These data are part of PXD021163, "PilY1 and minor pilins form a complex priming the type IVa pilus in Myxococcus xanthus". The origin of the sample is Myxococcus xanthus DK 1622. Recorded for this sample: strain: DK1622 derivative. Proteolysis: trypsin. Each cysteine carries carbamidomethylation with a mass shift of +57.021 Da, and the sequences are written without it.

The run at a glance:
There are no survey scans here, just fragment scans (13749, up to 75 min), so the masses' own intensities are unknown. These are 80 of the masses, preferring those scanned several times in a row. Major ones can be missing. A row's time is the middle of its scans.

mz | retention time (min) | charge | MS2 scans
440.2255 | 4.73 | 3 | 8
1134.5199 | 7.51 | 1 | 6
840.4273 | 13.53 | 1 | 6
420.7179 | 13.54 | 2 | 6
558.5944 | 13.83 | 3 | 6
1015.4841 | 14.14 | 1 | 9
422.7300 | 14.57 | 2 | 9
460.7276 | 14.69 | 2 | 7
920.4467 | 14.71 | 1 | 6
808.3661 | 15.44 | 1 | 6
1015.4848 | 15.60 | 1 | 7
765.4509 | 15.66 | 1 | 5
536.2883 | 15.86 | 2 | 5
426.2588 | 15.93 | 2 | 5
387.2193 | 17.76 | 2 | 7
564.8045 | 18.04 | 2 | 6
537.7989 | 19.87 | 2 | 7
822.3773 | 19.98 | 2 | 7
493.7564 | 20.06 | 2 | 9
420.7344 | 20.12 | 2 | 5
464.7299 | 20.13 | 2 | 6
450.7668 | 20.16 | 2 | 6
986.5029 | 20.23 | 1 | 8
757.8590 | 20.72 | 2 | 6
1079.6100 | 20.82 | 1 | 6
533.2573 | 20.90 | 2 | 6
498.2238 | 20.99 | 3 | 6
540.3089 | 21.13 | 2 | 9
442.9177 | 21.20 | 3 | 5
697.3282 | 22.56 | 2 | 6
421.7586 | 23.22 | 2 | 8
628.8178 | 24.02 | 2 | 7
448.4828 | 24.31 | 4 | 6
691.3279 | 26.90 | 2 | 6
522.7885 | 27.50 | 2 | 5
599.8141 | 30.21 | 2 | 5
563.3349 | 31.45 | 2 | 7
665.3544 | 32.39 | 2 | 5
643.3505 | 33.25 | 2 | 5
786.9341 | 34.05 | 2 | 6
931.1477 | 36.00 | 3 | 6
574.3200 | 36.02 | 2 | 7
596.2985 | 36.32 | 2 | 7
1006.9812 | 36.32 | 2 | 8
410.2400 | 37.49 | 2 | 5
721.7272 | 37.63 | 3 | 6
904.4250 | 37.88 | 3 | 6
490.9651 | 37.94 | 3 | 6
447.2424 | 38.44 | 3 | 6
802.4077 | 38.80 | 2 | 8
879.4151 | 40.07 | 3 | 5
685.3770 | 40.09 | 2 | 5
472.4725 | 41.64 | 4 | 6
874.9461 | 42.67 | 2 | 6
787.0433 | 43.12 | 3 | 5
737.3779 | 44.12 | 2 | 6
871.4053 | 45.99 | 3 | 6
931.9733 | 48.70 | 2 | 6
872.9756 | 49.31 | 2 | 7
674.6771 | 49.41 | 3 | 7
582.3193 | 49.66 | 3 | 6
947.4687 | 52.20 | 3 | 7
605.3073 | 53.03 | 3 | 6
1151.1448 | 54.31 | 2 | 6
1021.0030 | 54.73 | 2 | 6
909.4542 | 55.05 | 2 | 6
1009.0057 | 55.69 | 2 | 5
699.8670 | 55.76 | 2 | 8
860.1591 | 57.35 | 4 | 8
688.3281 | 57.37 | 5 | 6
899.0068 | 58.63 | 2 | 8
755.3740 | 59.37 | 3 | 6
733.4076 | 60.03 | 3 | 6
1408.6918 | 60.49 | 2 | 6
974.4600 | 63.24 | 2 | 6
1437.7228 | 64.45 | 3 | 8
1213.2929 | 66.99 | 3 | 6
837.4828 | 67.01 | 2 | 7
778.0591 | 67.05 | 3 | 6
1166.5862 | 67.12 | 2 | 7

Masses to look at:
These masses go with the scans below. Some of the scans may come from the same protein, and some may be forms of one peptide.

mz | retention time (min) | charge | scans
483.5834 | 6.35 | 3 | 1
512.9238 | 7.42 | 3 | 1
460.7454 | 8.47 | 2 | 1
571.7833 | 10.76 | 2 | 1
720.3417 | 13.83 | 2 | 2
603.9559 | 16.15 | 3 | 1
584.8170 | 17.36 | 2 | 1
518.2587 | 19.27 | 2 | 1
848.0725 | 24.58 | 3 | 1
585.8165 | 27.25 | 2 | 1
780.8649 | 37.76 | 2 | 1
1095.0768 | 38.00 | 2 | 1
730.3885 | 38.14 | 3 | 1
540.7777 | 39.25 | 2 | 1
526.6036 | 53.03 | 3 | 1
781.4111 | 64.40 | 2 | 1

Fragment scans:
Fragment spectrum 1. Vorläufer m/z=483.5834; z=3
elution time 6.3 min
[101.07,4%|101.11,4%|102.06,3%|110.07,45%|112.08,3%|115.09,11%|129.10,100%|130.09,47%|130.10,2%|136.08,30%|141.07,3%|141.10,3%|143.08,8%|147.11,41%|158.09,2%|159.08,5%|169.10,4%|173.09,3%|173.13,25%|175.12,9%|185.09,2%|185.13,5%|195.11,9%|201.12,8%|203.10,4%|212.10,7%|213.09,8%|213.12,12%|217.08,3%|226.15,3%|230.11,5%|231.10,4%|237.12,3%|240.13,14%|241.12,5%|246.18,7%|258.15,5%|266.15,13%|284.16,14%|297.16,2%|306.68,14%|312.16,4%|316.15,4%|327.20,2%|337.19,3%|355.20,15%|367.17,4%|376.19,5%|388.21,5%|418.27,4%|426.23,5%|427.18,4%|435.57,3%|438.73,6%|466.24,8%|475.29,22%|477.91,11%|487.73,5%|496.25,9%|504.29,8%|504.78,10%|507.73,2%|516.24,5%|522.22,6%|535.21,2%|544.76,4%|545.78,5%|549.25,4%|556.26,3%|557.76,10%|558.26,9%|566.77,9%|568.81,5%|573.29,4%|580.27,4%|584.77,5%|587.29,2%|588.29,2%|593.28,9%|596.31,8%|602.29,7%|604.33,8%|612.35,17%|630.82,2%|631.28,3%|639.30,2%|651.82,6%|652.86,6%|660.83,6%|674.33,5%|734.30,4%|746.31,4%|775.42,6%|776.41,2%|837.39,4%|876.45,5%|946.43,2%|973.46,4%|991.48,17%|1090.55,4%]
Annotated peaks: y1-H2O 129.10, y1-NH3 130.09, immonium H 110.07, y1 147.11, immonium Y 136.08, y5 475.29, y9 991.48, y6 612.35, y6 2+ 306.68, b2-H2O 240.13, p-NH3 3+ 477.91, b10-H2O 2+ 557.76, y9 2+ 496.25, b10 2+ 566.77, b11-H2O 2+ 593.28, b10-NH3 2+ 558.26, ET-H2O internal 213.09, y4-NH3 2+ 201.12, y11 2+ 596.31, y2 246.18, b11 2+ 602.29, GTA-H2O internal 212.10, y8 2+ 438.73, b12 2+ 651.82, y12 2+ 660.83, y7 775.42, y10 2+ 545.78, b9 2+ 516.24, b2-NH3 241.12, GT internal 159.08, b6 674.33, b2 258.15, y8 876.45, y7 2+ 388.21, b8 2+ 487.73, GTA internal 230.11, ET internal 231.10, HGTA internal 367.17, a1 101.11, y4 418.27, b7 837.39, y10 1090.55, b5 573.29, ET-CO internal 203.10, y9-H2O 973.46, TVD internal 316.15, immonium E 102.06, DT internal 217.08, b5-NH3 556.26, GT-H2O internal 141.07, TA internal 173.09, y11-H2O 2+ 587.29, b9-NH3 2+ 507.73
ID: KETVDTYHGTAVK
Chance of being right: 0.99
Protein: prolyl oligopeptidase (MXAN_3129, Q1D7P1)

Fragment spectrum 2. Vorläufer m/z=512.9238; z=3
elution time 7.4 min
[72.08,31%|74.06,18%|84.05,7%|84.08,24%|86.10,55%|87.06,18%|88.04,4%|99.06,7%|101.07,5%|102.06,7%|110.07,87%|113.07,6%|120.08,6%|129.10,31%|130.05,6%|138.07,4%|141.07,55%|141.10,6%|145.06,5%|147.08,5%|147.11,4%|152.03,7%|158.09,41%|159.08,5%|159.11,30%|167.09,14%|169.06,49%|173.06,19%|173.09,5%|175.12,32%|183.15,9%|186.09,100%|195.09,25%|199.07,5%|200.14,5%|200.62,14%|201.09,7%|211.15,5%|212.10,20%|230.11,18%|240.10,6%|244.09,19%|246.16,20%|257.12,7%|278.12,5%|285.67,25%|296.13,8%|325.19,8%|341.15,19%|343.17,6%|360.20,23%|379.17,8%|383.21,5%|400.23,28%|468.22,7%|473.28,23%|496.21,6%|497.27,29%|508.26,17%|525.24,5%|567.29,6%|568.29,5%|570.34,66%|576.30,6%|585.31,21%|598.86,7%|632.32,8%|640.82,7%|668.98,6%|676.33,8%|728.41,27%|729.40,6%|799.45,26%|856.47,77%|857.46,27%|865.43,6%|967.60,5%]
Annotated peaks: b2 186.09, immonium H 110.07, y9 856.47, y5 570.34, immonium L/I 86.10, TG-H2O internal 141.07, b2-NH3 169.06, a2 158.09, y1 175.12, y10 2+ 497.27, y8 2+ 400.23, y7 728.41, y8 799.45, GH internal 195.09, y5 2+ 285.67, y4 473.28, y3 360.20, y2 246.16, AGT-H2O internal 212.10, AGT internal 230.11, immonium N 87.06, immonium T 74.06, GH-CO internal 167.09, PL-CO internal 183.15, PLN internal 325.19, y14 2+ 676.33, TGH internal 296.13, immonium E 102.06, immonium E-H2O 84.05, AE internal 201.09, y13 2+ 640.82, b3 257.12, y3-NH3 343.17, b3-NH3 240.10, y12 2+ 576.30, y12-H2O 2+ 567.29, TG internal 159.08, AE-CO internal 173.09, TGH-H2O internal 278.12, PL internal 211.15
ID: ANAETGHGAGTPLNAR
Chance of being right: 0.99
Protein: prolyl oligopeptidase (MXAN_3129, Q1D7P1)

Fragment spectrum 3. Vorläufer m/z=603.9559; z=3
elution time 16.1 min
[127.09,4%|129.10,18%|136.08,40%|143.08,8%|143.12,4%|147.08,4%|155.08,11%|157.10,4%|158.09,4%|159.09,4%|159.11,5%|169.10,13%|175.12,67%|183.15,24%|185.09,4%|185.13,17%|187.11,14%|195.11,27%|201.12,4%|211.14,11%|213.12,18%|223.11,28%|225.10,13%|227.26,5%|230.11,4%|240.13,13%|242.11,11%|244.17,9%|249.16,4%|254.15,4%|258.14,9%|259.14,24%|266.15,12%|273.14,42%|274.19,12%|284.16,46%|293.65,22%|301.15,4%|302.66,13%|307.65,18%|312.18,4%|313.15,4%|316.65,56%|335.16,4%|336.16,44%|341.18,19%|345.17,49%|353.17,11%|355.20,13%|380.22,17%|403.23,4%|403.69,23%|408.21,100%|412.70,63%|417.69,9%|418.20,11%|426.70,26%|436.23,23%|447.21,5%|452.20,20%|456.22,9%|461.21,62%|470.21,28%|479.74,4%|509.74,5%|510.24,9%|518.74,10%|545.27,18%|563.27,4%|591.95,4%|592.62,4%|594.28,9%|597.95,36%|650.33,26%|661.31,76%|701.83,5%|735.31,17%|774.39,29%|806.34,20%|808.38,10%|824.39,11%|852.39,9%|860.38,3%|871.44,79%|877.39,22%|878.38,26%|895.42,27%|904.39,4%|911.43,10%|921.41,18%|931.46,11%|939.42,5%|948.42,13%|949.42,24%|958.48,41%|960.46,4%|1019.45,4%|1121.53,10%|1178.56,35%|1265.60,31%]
Annotated peaks: b4 408.21, y7 871.44, y5 661.31, y1 175.12, b9-H2O 2+ 461.21, b6 2+ 316.65, b7 2+ 345.17, b7-H2O 2+ 336.16, b5 2+ 273.14, y8 958.48, immonium Y 136.08, p-H2O 3+ 597.95, y10 1178.56, y11 1265.60, y6 774.39, b9 2+ 470.21, b8 2+ 426.70, PL-CO internal 183.15, y7 2+ 436.23, b5 545.27, b9-H2O 921.41, b6-H2O 2+ 307.65, a4 380.22, SPLG internal 355.20, HS internal 225.10, y3 418.20, PL internal 211.14, a8 824.39, a9 911.43, b10 2+ 518.74, y9 1121.53, b8-H2O 2+ 417.69, b8 852.39, b10-H2O 2+ 509.74, y12 2+ 701.83, b9 939.42, immonium W 159.09, y1-NH3 158.09, SP internal 185.09, y8 2+ 479.74, SP-CO internal 157.10, b10-NH3 1019.45
ID: RGGHHSGYSPLGWQDR
Chance of being right: 0.99
Protein: Lipoprotein (MXAN_6622, Q1CXY3)

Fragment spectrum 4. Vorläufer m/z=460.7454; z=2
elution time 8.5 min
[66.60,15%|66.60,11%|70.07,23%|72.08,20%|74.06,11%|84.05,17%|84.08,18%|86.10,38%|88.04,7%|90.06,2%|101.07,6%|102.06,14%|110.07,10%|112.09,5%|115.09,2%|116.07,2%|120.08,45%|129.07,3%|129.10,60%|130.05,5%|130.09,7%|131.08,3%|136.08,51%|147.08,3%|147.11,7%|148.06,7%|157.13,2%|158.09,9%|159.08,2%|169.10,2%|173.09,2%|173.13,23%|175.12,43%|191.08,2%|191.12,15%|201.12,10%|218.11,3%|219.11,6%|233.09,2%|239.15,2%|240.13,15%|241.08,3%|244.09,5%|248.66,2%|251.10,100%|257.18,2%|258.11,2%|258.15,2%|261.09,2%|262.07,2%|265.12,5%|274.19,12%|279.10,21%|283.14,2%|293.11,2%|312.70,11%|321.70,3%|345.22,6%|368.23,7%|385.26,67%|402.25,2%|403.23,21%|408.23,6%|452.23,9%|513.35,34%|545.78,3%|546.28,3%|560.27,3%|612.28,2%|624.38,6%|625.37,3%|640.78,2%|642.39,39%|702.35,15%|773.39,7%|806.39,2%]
Annotated peaks: a2 251.10, y3 385.26, immonium Y 136.08, y1 175.12, y5 642.39, immonium L/I 86.10, y4 513.35, immonium P 70.07, b2 279.10, y6 2+ 403.23, immonium K-NH3 84.08, immonium E-H2O 84.05, EK-H2O internal 240.13, immonium E 102.06, y5-H2O 2+ 312.70, y1-NH3 158.09, p-NH3 2+ 452.23, a1 88.04, y3-NH3 368.23, y5-H2O 624.38, immonium R-NH3 112.09, YE-CO internal 265.12, y5 2+ 321.70, y5-NH3 625.37, y4 2+ 257.18, b2-H2O 261.09, YE internal 293.11, EK internal 258.15, y4-NH3 2+ 248.66
ID: DYEKPLR
Chance of being right: 0.98
Protein: VWFA domain-containing protein (MXAN_5665, Q1D0M0)

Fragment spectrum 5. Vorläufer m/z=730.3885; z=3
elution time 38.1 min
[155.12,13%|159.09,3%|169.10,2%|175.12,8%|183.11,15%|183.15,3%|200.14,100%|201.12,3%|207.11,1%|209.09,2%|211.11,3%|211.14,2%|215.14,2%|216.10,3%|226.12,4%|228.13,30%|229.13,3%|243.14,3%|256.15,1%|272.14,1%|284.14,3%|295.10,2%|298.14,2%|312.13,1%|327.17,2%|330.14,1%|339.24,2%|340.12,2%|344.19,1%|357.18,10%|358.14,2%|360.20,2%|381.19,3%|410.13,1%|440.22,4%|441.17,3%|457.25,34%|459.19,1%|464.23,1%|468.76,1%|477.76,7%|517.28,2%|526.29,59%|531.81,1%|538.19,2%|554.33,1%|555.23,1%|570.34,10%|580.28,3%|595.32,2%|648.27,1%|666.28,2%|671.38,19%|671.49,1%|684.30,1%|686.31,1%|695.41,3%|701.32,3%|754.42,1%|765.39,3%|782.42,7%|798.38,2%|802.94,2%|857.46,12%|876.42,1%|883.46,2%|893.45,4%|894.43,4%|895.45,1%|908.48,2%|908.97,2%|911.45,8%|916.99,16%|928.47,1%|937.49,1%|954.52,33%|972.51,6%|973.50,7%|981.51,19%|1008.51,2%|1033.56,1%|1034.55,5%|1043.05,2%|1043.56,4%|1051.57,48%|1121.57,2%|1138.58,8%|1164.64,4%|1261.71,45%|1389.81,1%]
Annotated peaks: a2 200.14, y9 2+ 526.29, y9 1051.57, y11 1261.71, y4 457.25, y8 954.52, b2 228.13, y18 2+ 981.51, y6 671.38, y17 2+ 916.99, y7 857.46, y5 570.34, b3 357.18, y1 175.12, b11 1138.58, y8 2+ 477.76, y18-H2O 2+ 972.51, y9-NH3 1034.55, y4-NH3 440.22, NK internal 243.14, PL-CO internal 183.15, b2-NH3 211.11, NT internal 216.10, immonium W 159.09, PPW internal 381.19, y12 2+ 695.41, PW internal 284.14, PL internal 211.14, KPL internal 339.24, PA internal 169.10, y17-NH3 2+ 908.48, PPWTL internal 595.32, y9-H2O 2+ 517.28, EGGN internal 358.14, TL internal 215.14, y3 360.20, b7 686.31, y8-H2O 2+ 468.76, y9-H2O 1033.56, NTN-H2O internal 312.13, TNK internal 344.19, PW-CO internal 256.15, y2-NH3 272.14, y8-NH3 937.49, NTN internal 330.14, y12 1389.81
ID: NIEGGNTNKPLPPWTLPANR
Chance of being right: 0.99
Protein: Lipoprotein (MXAN_6622, Q1CXY3)

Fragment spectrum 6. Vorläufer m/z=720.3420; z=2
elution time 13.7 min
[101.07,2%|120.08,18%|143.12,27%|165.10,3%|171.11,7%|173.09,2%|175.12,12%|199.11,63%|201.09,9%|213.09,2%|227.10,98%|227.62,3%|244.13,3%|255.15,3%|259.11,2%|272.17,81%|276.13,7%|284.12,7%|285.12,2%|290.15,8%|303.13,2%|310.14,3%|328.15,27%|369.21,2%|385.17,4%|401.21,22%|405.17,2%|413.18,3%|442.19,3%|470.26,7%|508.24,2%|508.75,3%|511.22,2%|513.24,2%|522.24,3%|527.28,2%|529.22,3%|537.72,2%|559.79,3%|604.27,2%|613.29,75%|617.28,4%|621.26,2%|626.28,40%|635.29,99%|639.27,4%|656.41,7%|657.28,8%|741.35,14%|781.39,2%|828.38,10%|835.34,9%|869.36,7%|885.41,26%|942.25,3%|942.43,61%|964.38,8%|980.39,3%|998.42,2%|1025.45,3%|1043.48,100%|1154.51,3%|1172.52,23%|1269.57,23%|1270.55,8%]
Annotated peaks: y10 1043.48, y12 2+ 635.29, PE internal 227.10, y2 272.17, y5 613.29, PE-CO internal 199.11, y9 942.43, y12-H2O 2+ 626.28, PET internal 328.15, a2 143.12, y8 885.41, y11 1172.52, y12 1269.57, y3 401.21, y6 741.35, y1 175.12, y7 828.38, b2 171.11, PETG internal 385.17, y10 2+ 522.24, y11-H2O 1154.51, PET-H2O internal 310.14, y2-NH3 255.15, PETGGS internal 529.22, PETGG internal 442.19, immonium Q 101.07, TGGS internal 303.13, y10-H2O 2+ 513.24, PD internal 213.09
ID: GLPETGGSQPDEPR
Chance of being right: 0.99
Protein: Lipoprotein (MXAN_6622, Q1CXY3)

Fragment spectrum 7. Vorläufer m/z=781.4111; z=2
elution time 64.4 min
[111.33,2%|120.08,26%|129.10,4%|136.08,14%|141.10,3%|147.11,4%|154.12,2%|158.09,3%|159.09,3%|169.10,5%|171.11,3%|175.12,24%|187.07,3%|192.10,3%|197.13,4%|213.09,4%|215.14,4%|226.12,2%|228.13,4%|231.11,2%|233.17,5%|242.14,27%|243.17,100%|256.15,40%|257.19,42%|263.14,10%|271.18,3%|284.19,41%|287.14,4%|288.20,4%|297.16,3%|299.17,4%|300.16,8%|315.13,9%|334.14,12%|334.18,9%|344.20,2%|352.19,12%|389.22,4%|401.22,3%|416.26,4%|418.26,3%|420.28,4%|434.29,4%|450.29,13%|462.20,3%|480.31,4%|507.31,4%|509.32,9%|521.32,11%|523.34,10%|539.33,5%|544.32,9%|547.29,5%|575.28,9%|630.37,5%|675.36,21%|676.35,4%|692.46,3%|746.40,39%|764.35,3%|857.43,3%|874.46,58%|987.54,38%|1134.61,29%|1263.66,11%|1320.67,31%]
Annotated peaks: y7 874.46, y6 746.40, y8 987.54, y11 1320.67, y9 1134.61, immonium F 120.08, y1 175.12, y5 675.36, GEF internal 334.14, y4 544.32, b6 575.28, IGE internal 300.16, a6 547.29, y3 416.26, b4 299.17, FIQ internal 389.22, y2 288.20, y7-NH3 857.43, y1-NH3 158.09, y2-NH3 271.18
ID: GAIGEFIQAMQQIR
Chance of being right: 0.99
Protein: Frizzy aggregation protein FrzCD (frzCD, P43500)

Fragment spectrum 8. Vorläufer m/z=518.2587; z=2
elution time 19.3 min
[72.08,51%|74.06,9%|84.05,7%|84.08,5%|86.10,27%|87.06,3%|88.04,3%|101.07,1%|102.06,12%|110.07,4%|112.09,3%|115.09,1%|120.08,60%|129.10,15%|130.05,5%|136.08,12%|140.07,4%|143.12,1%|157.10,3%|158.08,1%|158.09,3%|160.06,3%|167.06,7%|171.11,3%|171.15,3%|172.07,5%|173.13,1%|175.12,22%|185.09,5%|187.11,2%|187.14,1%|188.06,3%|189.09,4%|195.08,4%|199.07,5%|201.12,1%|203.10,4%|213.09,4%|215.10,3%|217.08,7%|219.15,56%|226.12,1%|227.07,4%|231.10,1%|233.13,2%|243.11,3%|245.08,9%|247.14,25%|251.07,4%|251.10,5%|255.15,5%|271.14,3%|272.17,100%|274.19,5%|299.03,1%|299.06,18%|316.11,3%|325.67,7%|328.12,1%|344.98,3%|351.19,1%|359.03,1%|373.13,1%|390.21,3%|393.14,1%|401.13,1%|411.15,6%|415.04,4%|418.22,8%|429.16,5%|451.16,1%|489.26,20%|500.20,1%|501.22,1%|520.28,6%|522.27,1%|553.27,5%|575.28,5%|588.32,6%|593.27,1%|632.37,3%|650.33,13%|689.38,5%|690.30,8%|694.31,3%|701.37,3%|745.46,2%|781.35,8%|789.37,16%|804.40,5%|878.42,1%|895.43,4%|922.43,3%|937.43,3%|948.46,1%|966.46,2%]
Annotated peaks: y2 272.17, immonium F 120.08, a2 219.15, immonium V 72.08, b2 247.14, y1 175.12, y7 789.37, immonium T 74.06, y6 690.30, DT internal 217.08, y5 575.28, DP-CO internal 185.09, DT-H2O internal 199.07, y2-NH3 255.15, TS internal 189.09, DP internal 213.09, immonium D 88.04, y1-NH3 158.09, VD internal 215.10, immonium R-NH3 112.09, VD-CO internal 187.11
ID: FVVDTSDPR
Chance of being right: 0.99
Protein: VWFA domain-containing protein (MXAN_5665, Q1D0M0)

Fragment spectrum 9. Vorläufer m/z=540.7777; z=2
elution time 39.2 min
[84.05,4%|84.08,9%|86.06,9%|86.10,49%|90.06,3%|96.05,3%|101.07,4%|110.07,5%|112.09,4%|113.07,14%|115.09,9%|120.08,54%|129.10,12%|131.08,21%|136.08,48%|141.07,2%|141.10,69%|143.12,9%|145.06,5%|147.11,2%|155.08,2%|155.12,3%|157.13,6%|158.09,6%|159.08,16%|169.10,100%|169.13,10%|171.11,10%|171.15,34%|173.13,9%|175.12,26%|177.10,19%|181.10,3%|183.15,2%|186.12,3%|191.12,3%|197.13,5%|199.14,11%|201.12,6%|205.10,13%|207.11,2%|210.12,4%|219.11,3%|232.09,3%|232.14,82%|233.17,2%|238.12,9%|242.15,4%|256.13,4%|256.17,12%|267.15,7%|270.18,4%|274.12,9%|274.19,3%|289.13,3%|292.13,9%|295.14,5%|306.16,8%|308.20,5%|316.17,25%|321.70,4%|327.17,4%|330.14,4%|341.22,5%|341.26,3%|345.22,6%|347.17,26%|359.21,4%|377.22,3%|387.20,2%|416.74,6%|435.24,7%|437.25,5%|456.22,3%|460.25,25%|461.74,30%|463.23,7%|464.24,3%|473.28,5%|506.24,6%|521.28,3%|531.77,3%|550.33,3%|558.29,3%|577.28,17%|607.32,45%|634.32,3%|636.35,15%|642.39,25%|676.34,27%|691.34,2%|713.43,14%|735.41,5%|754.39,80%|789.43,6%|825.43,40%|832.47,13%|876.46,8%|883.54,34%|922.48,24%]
Annotated peaks: immonium F 120.08, immonium L/I 86.10, y6 676.34, y1 175.12, a2 177.10, y5 577.28, b2 205.10, b3 292.13, b3-H2O 274.12, y8 876.46, y2 306.16, y4 506.24, y7 789.43, y1-NH3 158.09, immonium E-H2O 84.05, immonium R-NH3 112.09, p-H2O 2+ 531.77, y2-NH3 289.13, b4-H2O 387.20
ID: GFSIVAAEMR
Chance of being right: 0.70
Other candidates: GFSLVAAEMR (0.30)
Leucine and isoleucine cannot be told apart here.
Protein: Frizzy aggregation protein FrzCD (frzCD, P43500)
Another precursor seems to contribute: SGSPPLSYPVYQGIR, 3+, precursor 540.95. Ions: b2 145.06, b3 232.09, y3 345.22, y4 473.28, y5 636.35, y6 735.41, y7 832.47

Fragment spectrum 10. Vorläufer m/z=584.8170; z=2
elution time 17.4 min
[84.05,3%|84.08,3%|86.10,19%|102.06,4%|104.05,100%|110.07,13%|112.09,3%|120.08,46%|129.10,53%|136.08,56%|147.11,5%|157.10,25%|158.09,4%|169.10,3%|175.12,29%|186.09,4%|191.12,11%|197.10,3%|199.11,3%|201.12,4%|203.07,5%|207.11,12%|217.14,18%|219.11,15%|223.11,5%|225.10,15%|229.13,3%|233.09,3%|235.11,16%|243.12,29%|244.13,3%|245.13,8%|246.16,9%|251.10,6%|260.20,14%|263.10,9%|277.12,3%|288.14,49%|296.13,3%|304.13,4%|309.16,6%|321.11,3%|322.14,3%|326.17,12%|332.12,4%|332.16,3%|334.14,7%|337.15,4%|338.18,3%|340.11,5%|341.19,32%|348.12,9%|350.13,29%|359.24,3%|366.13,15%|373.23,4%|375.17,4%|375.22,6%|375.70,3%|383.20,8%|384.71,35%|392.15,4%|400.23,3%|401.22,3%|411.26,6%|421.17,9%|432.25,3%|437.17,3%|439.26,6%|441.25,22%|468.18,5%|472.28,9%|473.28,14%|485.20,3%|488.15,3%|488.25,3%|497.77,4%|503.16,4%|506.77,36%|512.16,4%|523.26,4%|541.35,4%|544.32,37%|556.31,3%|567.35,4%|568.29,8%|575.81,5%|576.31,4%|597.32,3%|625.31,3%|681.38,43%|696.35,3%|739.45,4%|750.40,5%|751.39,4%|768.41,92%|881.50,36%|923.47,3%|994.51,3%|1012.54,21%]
Annotated peaks: immonium M 104.05, y7 768.41, a2 129.10, b3 288.14, y6 681.38, y5 544.32, y9 2+ 506.77, y8 881.50, y7 2+ 384.71, y6 2+ 341.19, y1 175.12, b2 157.10, y8 2+ 441.25, y9 1012.54, immonium L/I 86.10, ML-CO internal 217.14, SH internal 225.10, y4 473.28, immonium H 110.07, y2 246.16, ML internal 245.13, p-H2O 2+ 575.81, y7-H2O 750.40, p-NH3 2+ 576.31, a4 373.23, LS internal 201.12, AN internal 186.09, b10 2+ 497.77, y1-NH3 158.09, y7-NH3 751.39, y8-H2O 2+ 432.25, a6 597.32, y3 359.24, immonium R-NH3 112.09, SHA internal 296.13, y7-H2O 2+ 375.70, MLS internal 332.16, b4 401.22, y10 2+ 556.31, y2-NH3 229.13, SH-CO internal 197.10, b6 625.31, LSH internal 338.18, b9 923.47, b10 994.51, b5 488.25, b7 696.35
ID: GVMLSHANIAR
Chance of being right: 0.99
Protein: Long-chain-fatty-acid--CoA ligase (MXAN_2536, Q1D9B8)

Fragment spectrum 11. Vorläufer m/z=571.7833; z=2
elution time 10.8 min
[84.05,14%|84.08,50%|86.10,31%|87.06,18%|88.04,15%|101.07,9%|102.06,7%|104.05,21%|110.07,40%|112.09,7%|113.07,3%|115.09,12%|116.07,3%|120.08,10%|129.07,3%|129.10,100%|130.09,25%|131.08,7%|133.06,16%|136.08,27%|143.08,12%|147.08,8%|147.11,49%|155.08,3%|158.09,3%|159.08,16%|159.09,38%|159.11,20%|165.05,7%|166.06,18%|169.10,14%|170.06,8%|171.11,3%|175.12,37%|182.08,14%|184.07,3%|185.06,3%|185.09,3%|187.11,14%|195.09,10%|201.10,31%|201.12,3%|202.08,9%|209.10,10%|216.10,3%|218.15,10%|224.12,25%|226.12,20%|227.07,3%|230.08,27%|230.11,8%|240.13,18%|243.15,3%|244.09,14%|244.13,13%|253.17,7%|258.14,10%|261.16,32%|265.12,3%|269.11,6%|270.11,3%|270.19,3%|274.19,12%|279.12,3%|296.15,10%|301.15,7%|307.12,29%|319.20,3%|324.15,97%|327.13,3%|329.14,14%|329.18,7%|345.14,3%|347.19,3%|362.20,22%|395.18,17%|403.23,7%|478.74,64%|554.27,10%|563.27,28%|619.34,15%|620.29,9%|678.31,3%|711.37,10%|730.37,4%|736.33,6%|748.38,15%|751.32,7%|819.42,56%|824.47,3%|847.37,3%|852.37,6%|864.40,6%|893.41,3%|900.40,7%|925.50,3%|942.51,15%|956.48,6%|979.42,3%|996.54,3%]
Annotated peaks: y1-H2O 129.10, b2 324.15, y9 2+ 478.74, y8 819.42, immonium K-NH3 84.08, y1 147.11, immonium H 110.07, immonium W 159.09, y2 261.16, immonium L/I 86.10, p-NH3 2+ 563.27, y1-NH3 130.09, y3 362.20, immonium N 87.06, GSL-H2O internal 240.13, b3 395.18, y7 748.38, y6 619.34, immonium E-H2O 84.05, y2-NH3 244.13, GSL internal 258.14, a2 296.15, immonium E 102.06, LTN internal 329.18, b8-H2O 864.40, y9 956.48, y7-H2O 730.37, b9-NH3 979.42, y2-H2O 243.15, AEGS internal 345.14
ID: WHAEGSLTNK
Chance of being right: 0.99
Protein: prolyl oligopeptidase (MXAN_3129, Q1D7P1)

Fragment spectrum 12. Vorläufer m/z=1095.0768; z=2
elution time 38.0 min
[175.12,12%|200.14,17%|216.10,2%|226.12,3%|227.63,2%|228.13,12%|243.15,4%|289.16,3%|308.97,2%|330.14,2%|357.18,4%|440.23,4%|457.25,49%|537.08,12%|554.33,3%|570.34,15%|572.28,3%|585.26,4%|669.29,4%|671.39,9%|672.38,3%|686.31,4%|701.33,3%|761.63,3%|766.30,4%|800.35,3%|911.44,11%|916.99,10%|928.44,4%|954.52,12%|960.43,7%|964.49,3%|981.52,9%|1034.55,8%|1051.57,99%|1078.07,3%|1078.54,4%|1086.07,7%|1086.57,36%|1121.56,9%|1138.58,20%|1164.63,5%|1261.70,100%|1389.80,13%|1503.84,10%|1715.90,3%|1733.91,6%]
Same neutral mass as scan 5, in a different charge state and at about the same time. The peaks in common include scan 5's y5, y6, y8, y9, y11, y12, y17 2+ and y18 2+.
Annotated peaks: y11 1261.70, y9 1051.57, y4 457.25, p-NH3 2+ 1086.57, b11 1138.58, a2 200.14, y5 570.34, y12 1389.80, y8 954.52, b2 228.13, y1 175.12, b9-NH3 911.44, y17 2+ 916.99, y13 1503.84, y6 671.39, y18 2+ 981.52, b11-NH3 1121.56, y9-NH3 1034.55, p-H2O 2+ 1086.07, y4-NH3 440.23, b7 686.31, b7-NH3 669.29, b3 357.18, b6 585.26, b9 928.44, NK internal 243.15, y2 289.16, b8 800.35, NT internal 216.10, NTN internal 330.14
ID: NIEGGNTNKPLPPWTLPANR
Chance of being right: 0.99
Protein: Lipoprotein (MXAN_6622, Q1CXY3)

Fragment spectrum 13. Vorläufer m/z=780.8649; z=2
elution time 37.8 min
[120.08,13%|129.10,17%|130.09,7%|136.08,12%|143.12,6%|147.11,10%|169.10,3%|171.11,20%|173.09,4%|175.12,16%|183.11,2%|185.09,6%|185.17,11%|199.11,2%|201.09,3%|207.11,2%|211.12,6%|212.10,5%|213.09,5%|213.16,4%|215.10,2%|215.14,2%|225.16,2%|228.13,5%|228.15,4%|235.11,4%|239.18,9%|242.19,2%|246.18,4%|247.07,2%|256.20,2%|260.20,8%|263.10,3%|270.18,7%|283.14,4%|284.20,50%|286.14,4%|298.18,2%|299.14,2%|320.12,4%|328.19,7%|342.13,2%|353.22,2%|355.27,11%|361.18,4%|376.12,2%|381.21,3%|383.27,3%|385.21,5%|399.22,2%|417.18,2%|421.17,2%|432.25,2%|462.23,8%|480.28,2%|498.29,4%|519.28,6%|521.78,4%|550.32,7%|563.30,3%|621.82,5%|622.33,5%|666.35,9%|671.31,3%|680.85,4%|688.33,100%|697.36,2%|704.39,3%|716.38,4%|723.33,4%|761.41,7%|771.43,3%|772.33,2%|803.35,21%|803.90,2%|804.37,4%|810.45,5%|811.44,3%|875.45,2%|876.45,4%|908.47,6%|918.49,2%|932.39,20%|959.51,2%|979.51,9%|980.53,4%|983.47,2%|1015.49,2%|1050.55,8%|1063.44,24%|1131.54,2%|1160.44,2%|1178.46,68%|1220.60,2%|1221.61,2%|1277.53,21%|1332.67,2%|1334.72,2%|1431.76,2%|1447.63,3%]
Annotated peaks: y6 688.33, y10 1178.46, b3 284.20, y9 1063.44, y11 1277.53, y7 803.35, b2 171.11, y8 932.39, y1 175.12, LV-CO internal 185.17, a4 355.27, y4 462.23, GLV internal 270.18, LVD internal 328.19, DP-CO internal 185.09, a2 143.12, GLVD internal 385.21, DP internal 213.09, b5 498.29, y3 361.18, LV internal 213.16, y6-NH3 671.31, y13 1447.63, b4 383.27, a3 256.20, b5-H2O 480.28, DME internal 376.12, EDP internal 342.13, DM internal 247.07, VD internal 215.10
ID: LGLVDMEDPETGER
Chance of being right: 0.99
Protein: VWFA domain-containing protein (MXAN_5665, Q1D0M0)

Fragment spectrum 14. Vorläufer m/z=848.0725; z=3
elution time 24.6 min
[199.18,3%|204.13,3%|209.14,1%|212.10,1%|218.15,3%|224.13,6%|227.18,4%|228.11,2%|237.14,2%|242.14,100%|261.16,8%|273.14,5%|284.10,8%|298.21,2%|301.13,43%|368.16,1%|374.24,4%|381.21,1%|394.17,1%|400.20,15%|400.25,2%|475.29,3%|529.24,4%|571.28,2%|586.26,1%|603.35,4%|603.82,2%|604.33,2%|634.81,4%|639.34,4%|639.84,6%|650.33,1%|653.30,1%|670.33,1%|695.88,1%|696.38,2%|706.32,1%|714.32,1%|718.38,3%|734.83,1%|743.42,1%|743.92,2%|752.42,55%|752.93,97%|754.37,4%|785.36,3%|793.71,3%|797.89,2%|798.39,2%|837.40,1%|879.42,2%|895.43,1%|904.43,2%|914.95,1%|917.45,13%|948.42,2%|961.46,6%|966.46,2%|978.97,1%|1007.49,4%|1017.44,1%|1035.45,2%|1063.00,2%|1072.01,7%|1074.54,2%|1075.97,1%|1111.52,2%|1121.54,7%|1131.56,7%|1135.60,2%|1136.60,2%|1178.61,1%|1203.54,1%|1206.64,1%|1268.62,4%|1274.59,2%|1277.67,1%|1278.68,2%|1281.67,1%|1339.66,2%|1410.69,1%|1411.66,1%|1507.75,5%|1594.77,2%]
Annotated peaks: b2 301.13, b3 400.20, y3 261.16, y13 1131.56, y25 2+ 1121.54, y24 2+ 1072.01, y11 961.46, a2 273.14, y17 1507.75, y17 2+ 754.37, y7 603.35, y23 2+ 1007.49, y14 2+ 634.81, y14 1268.62, b4 529.24, y4 374.24, b8 785.36, y26 3+ 793.71, y5 475.29, y2 204.13, y8 718.38, b10 1035.45, y18 1594.77, y12 1074.54, b13 1274.59, b9 948.42, y18 2+ iso1 798.39, y24-H2O 2+ 1063.00, y18 2+ 797.89, y15 1339.66, y19 2+ 879.42, y10 904.43, y15 2+ 670.33, b7 714.32, y20 2+ 914.95, b14 2+ 706.32, b15 2+ 734.83, y22 2+ 978.97, b5 586.26, b23-H2O 2+ 1075.97, b12 1203.54, y16 1410.69, b10-H2O 1017.44
ID: YHVEGGAAYSPAAHGLGGEDGATLGGK
Chance of being right: 0.99
Protein: Lipoprotein (MXAN_6622, Q1CXY3)

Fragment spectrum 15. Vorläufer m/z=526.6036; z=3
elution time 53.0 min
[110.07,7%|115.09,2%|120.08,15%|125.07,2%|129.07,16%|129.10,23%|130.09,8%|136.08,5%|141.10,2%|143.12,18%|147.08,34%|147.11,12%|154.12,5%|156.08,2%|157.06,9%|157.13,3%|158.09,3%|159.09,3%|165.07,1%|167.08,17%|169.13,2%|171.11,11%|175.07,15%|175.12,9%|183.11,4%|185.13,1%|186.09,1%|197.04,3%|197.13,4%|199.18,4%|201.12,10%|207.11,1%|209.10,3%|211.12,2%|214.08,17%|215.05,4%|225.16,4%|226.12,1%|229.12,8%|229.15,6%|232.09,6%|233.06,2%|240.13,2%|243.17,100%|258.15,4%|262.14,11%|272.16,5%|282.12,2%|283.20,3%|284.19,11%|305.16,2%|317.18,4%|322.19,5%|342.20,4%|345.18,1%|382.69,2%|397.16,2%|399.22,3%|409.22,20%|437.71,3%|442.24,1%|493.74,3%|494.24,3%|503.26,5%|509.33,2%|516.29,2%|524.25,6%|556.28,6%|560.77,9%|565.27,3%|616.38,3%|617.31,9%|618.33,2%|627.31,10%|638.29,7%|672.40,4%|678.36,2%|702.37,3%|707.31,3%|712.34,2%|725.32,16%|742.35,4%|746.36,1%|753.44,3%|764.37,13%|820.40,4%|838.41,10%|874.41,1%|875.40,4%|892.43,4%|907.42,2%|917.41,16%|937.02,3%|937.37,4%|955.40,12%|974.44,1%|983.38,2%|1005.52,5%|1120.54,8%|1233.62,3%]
Annotated peaks: a2 147.08, y1-H2O 129.10, b3-H2O 214.08, b2 175.07, immonium F 120.08, y6 764.37, y1 147.11, y2 262.14, y5 627.31, y10 2+ 617.31, y9 2+ 560.77, b2-H2O 157.06, y1-NH3 130.09, y9 1120.54, immonium H 110.07, y4 556.28, b3 232.09, y8 1005.52, y8 2+ 503.26, y7-NH3 875.40, SGL internal 258.15, LLD internal 342.20, y7 892.43, a4 317.18, GLLD internal 399.22, DLQH internal 494.24, y7-H2O 2+ 437.71, y12 2+ 702.37, y10 1233.62, SGL-H2O internal 240.13, y6 2+ 382.69, y6-H2O 746.36, y7-H2O 874.41, b4 345.18
ID: SSGLLDLQHAFFDK
Chance of being right: 0.99
Protein: Long-chain-fatty-acid--CoA ligase (MXAN_2536, Q1D9B8)

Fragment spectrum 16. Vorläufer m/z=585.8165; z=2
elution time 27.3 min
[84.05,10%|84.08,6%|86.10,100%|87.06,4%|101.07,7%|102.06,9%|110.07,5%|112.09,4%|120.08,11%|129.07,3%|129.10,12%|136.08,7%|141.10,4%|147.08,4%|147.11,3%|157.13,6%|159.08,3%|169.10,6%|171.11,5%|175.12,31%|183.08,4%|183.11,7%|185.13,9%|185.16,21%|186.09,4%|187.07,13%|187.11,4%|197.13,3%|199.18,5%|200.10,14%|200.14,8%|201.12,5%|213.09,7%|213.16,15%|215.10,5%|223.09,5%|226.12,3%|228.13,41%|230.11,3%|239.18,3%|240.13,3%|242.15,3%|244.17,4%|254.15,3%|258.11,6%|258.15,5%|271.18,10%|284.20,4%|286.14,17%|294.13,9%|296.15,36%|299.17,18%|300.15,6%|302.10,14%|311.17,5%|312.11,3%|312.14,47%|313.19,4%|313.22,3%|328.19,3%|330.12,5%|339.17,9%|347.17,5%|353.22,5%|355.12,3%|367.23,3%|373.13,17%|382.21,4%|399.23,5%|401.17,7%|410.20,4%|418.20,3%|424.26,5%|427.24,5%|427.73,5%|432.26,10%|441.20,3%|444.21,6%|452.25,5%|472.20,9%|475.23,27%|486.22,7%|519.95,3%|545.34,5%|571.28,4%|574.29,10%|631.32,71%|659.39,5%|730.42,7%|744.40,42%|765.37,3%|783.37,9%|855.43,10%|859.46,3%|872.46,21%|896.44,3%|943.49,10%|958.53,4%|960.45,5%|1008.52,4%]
Annotated peaks: immonium L/I 86.10, y7 631.32, y8 744.40, b3 228.13, y1 175.12, y5 475.23, y9 872.46, b4 299.17, AQ internal 200.10, y10 943.49, a4 271.18, immonium Q-NH3 84.05, y9-NH3 855.43, y6 574.29, LA internal 185.13, a3 200.14, immonium Q 101.07, LA-CO internal 157.13, GL internal 171.11, y9-H2O 2+ 427.73, y3 347.17, GAG internal 186.09, b5-NH3 410.20, immonium R-NH3 112.09, LAQ internal 313.19, a2 87.06, GA internal 129.07, y4 418.20, QL internal 242.15
ID: GGLAQLGVGAGDR
Chance of being right: 0.99
Protein: Long-chain-fatty-acid--CoA ligase (MXAN_2536, Q1D9B8)

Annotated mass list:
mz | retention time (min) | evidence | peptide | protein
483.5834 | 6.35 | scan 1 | KETVDTYHGTAVK | prolyl oligopeptidase (Q1D7P1)
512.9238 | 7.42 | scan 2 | ANAETGHGAGTPLNAR | prolyl oligopeptidase (Q1D7P1)
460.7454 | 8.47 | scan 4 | DYEKPLR | VWFA domain-containing protein (Q1D0M0)
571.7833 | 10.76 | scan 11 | WHAEGSLTNK | prolyl oligopeptidase (Q1D7P1)
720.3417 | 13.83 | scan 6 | GLPETGGSQPDEPR | Lipoprotein (Q1CXY3)
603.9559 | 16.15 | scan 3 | RGGHHSGYSPLGWQDR | Lipoprotein (Q1CXY3)
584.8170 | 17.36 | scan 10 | GVMLSHANIAR | Long-chain-fatty-acid--CoA ligase (Q1D9B8)
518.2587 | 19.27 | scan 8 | FVVDTSDPR | VWFA domain-containing protein (Q1D0M0)
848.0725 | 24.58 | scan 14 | YHVEGGAAYSPAAHGLGGEDGATLGGK | Lipoprotein (Q1CXY3)
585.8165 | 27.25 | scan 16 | GGLAQLGVGAGDR | Long-chain-fatty-acid--CoA ligase (Q1D9B8)
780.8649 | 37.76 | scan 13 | LGLVDMEDPETGER | VWFA domain-containing protein (Q1D0M0)
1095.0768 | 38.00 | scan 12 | NIEGGNTNKPLPPWTLPANR | Lipoprotein (Q1CXY3)
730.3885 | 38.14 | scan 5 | NIEGGNTNKPLPPWTLPANR | Lipoprotein (Q1CXY3)
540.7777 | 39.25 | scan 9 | GFSIVAAEMR (I or L uncertain) | frzCD
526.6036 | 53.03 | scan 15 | SSGLLDLQHAFFDK | Long-chain-fatty-acid--CoA ligase (Q1D9B8)
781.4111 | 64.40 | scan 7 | GAIGEFIQAMQQIR | frzCD

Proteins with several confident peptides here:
- Scans 1, 2 and 11: 3 peptides of prolyl oligopeptidase (MXAN_3129, Q1D7P1). These scans cover residues 44-56, 536-545 and 688-703 of its 735 residues.
- Scans 3, 5, 6, 12 and 14: 4 peptides of Lipoprotein (MXAN_6622, Q1CXY3). These scans cover residues 27-40, 56-75 and 115-157 of its 163 residues.
- Scans 4, 8 and 13: 3 peptides of VWFA domain-containing protein (MXAN_5665, Q1D0M0). These scans cover residues 188-194 and 218-240 of its 293 residues.
- Scans 7 and 9: 2 peptides of Frizzy aggregation protein FrzCD (frzCD, P43500). These scans cover residues 213-226 and 280-289 of its 417 residues.
- Scans 10, 15 and 16: 3 peptides of Long-chain-fatty-acid--CoA ligase (MXAN_2536, Q1D9B8). These scans cover residues 51-63, 186-196 and 308-321 of its 604 residues.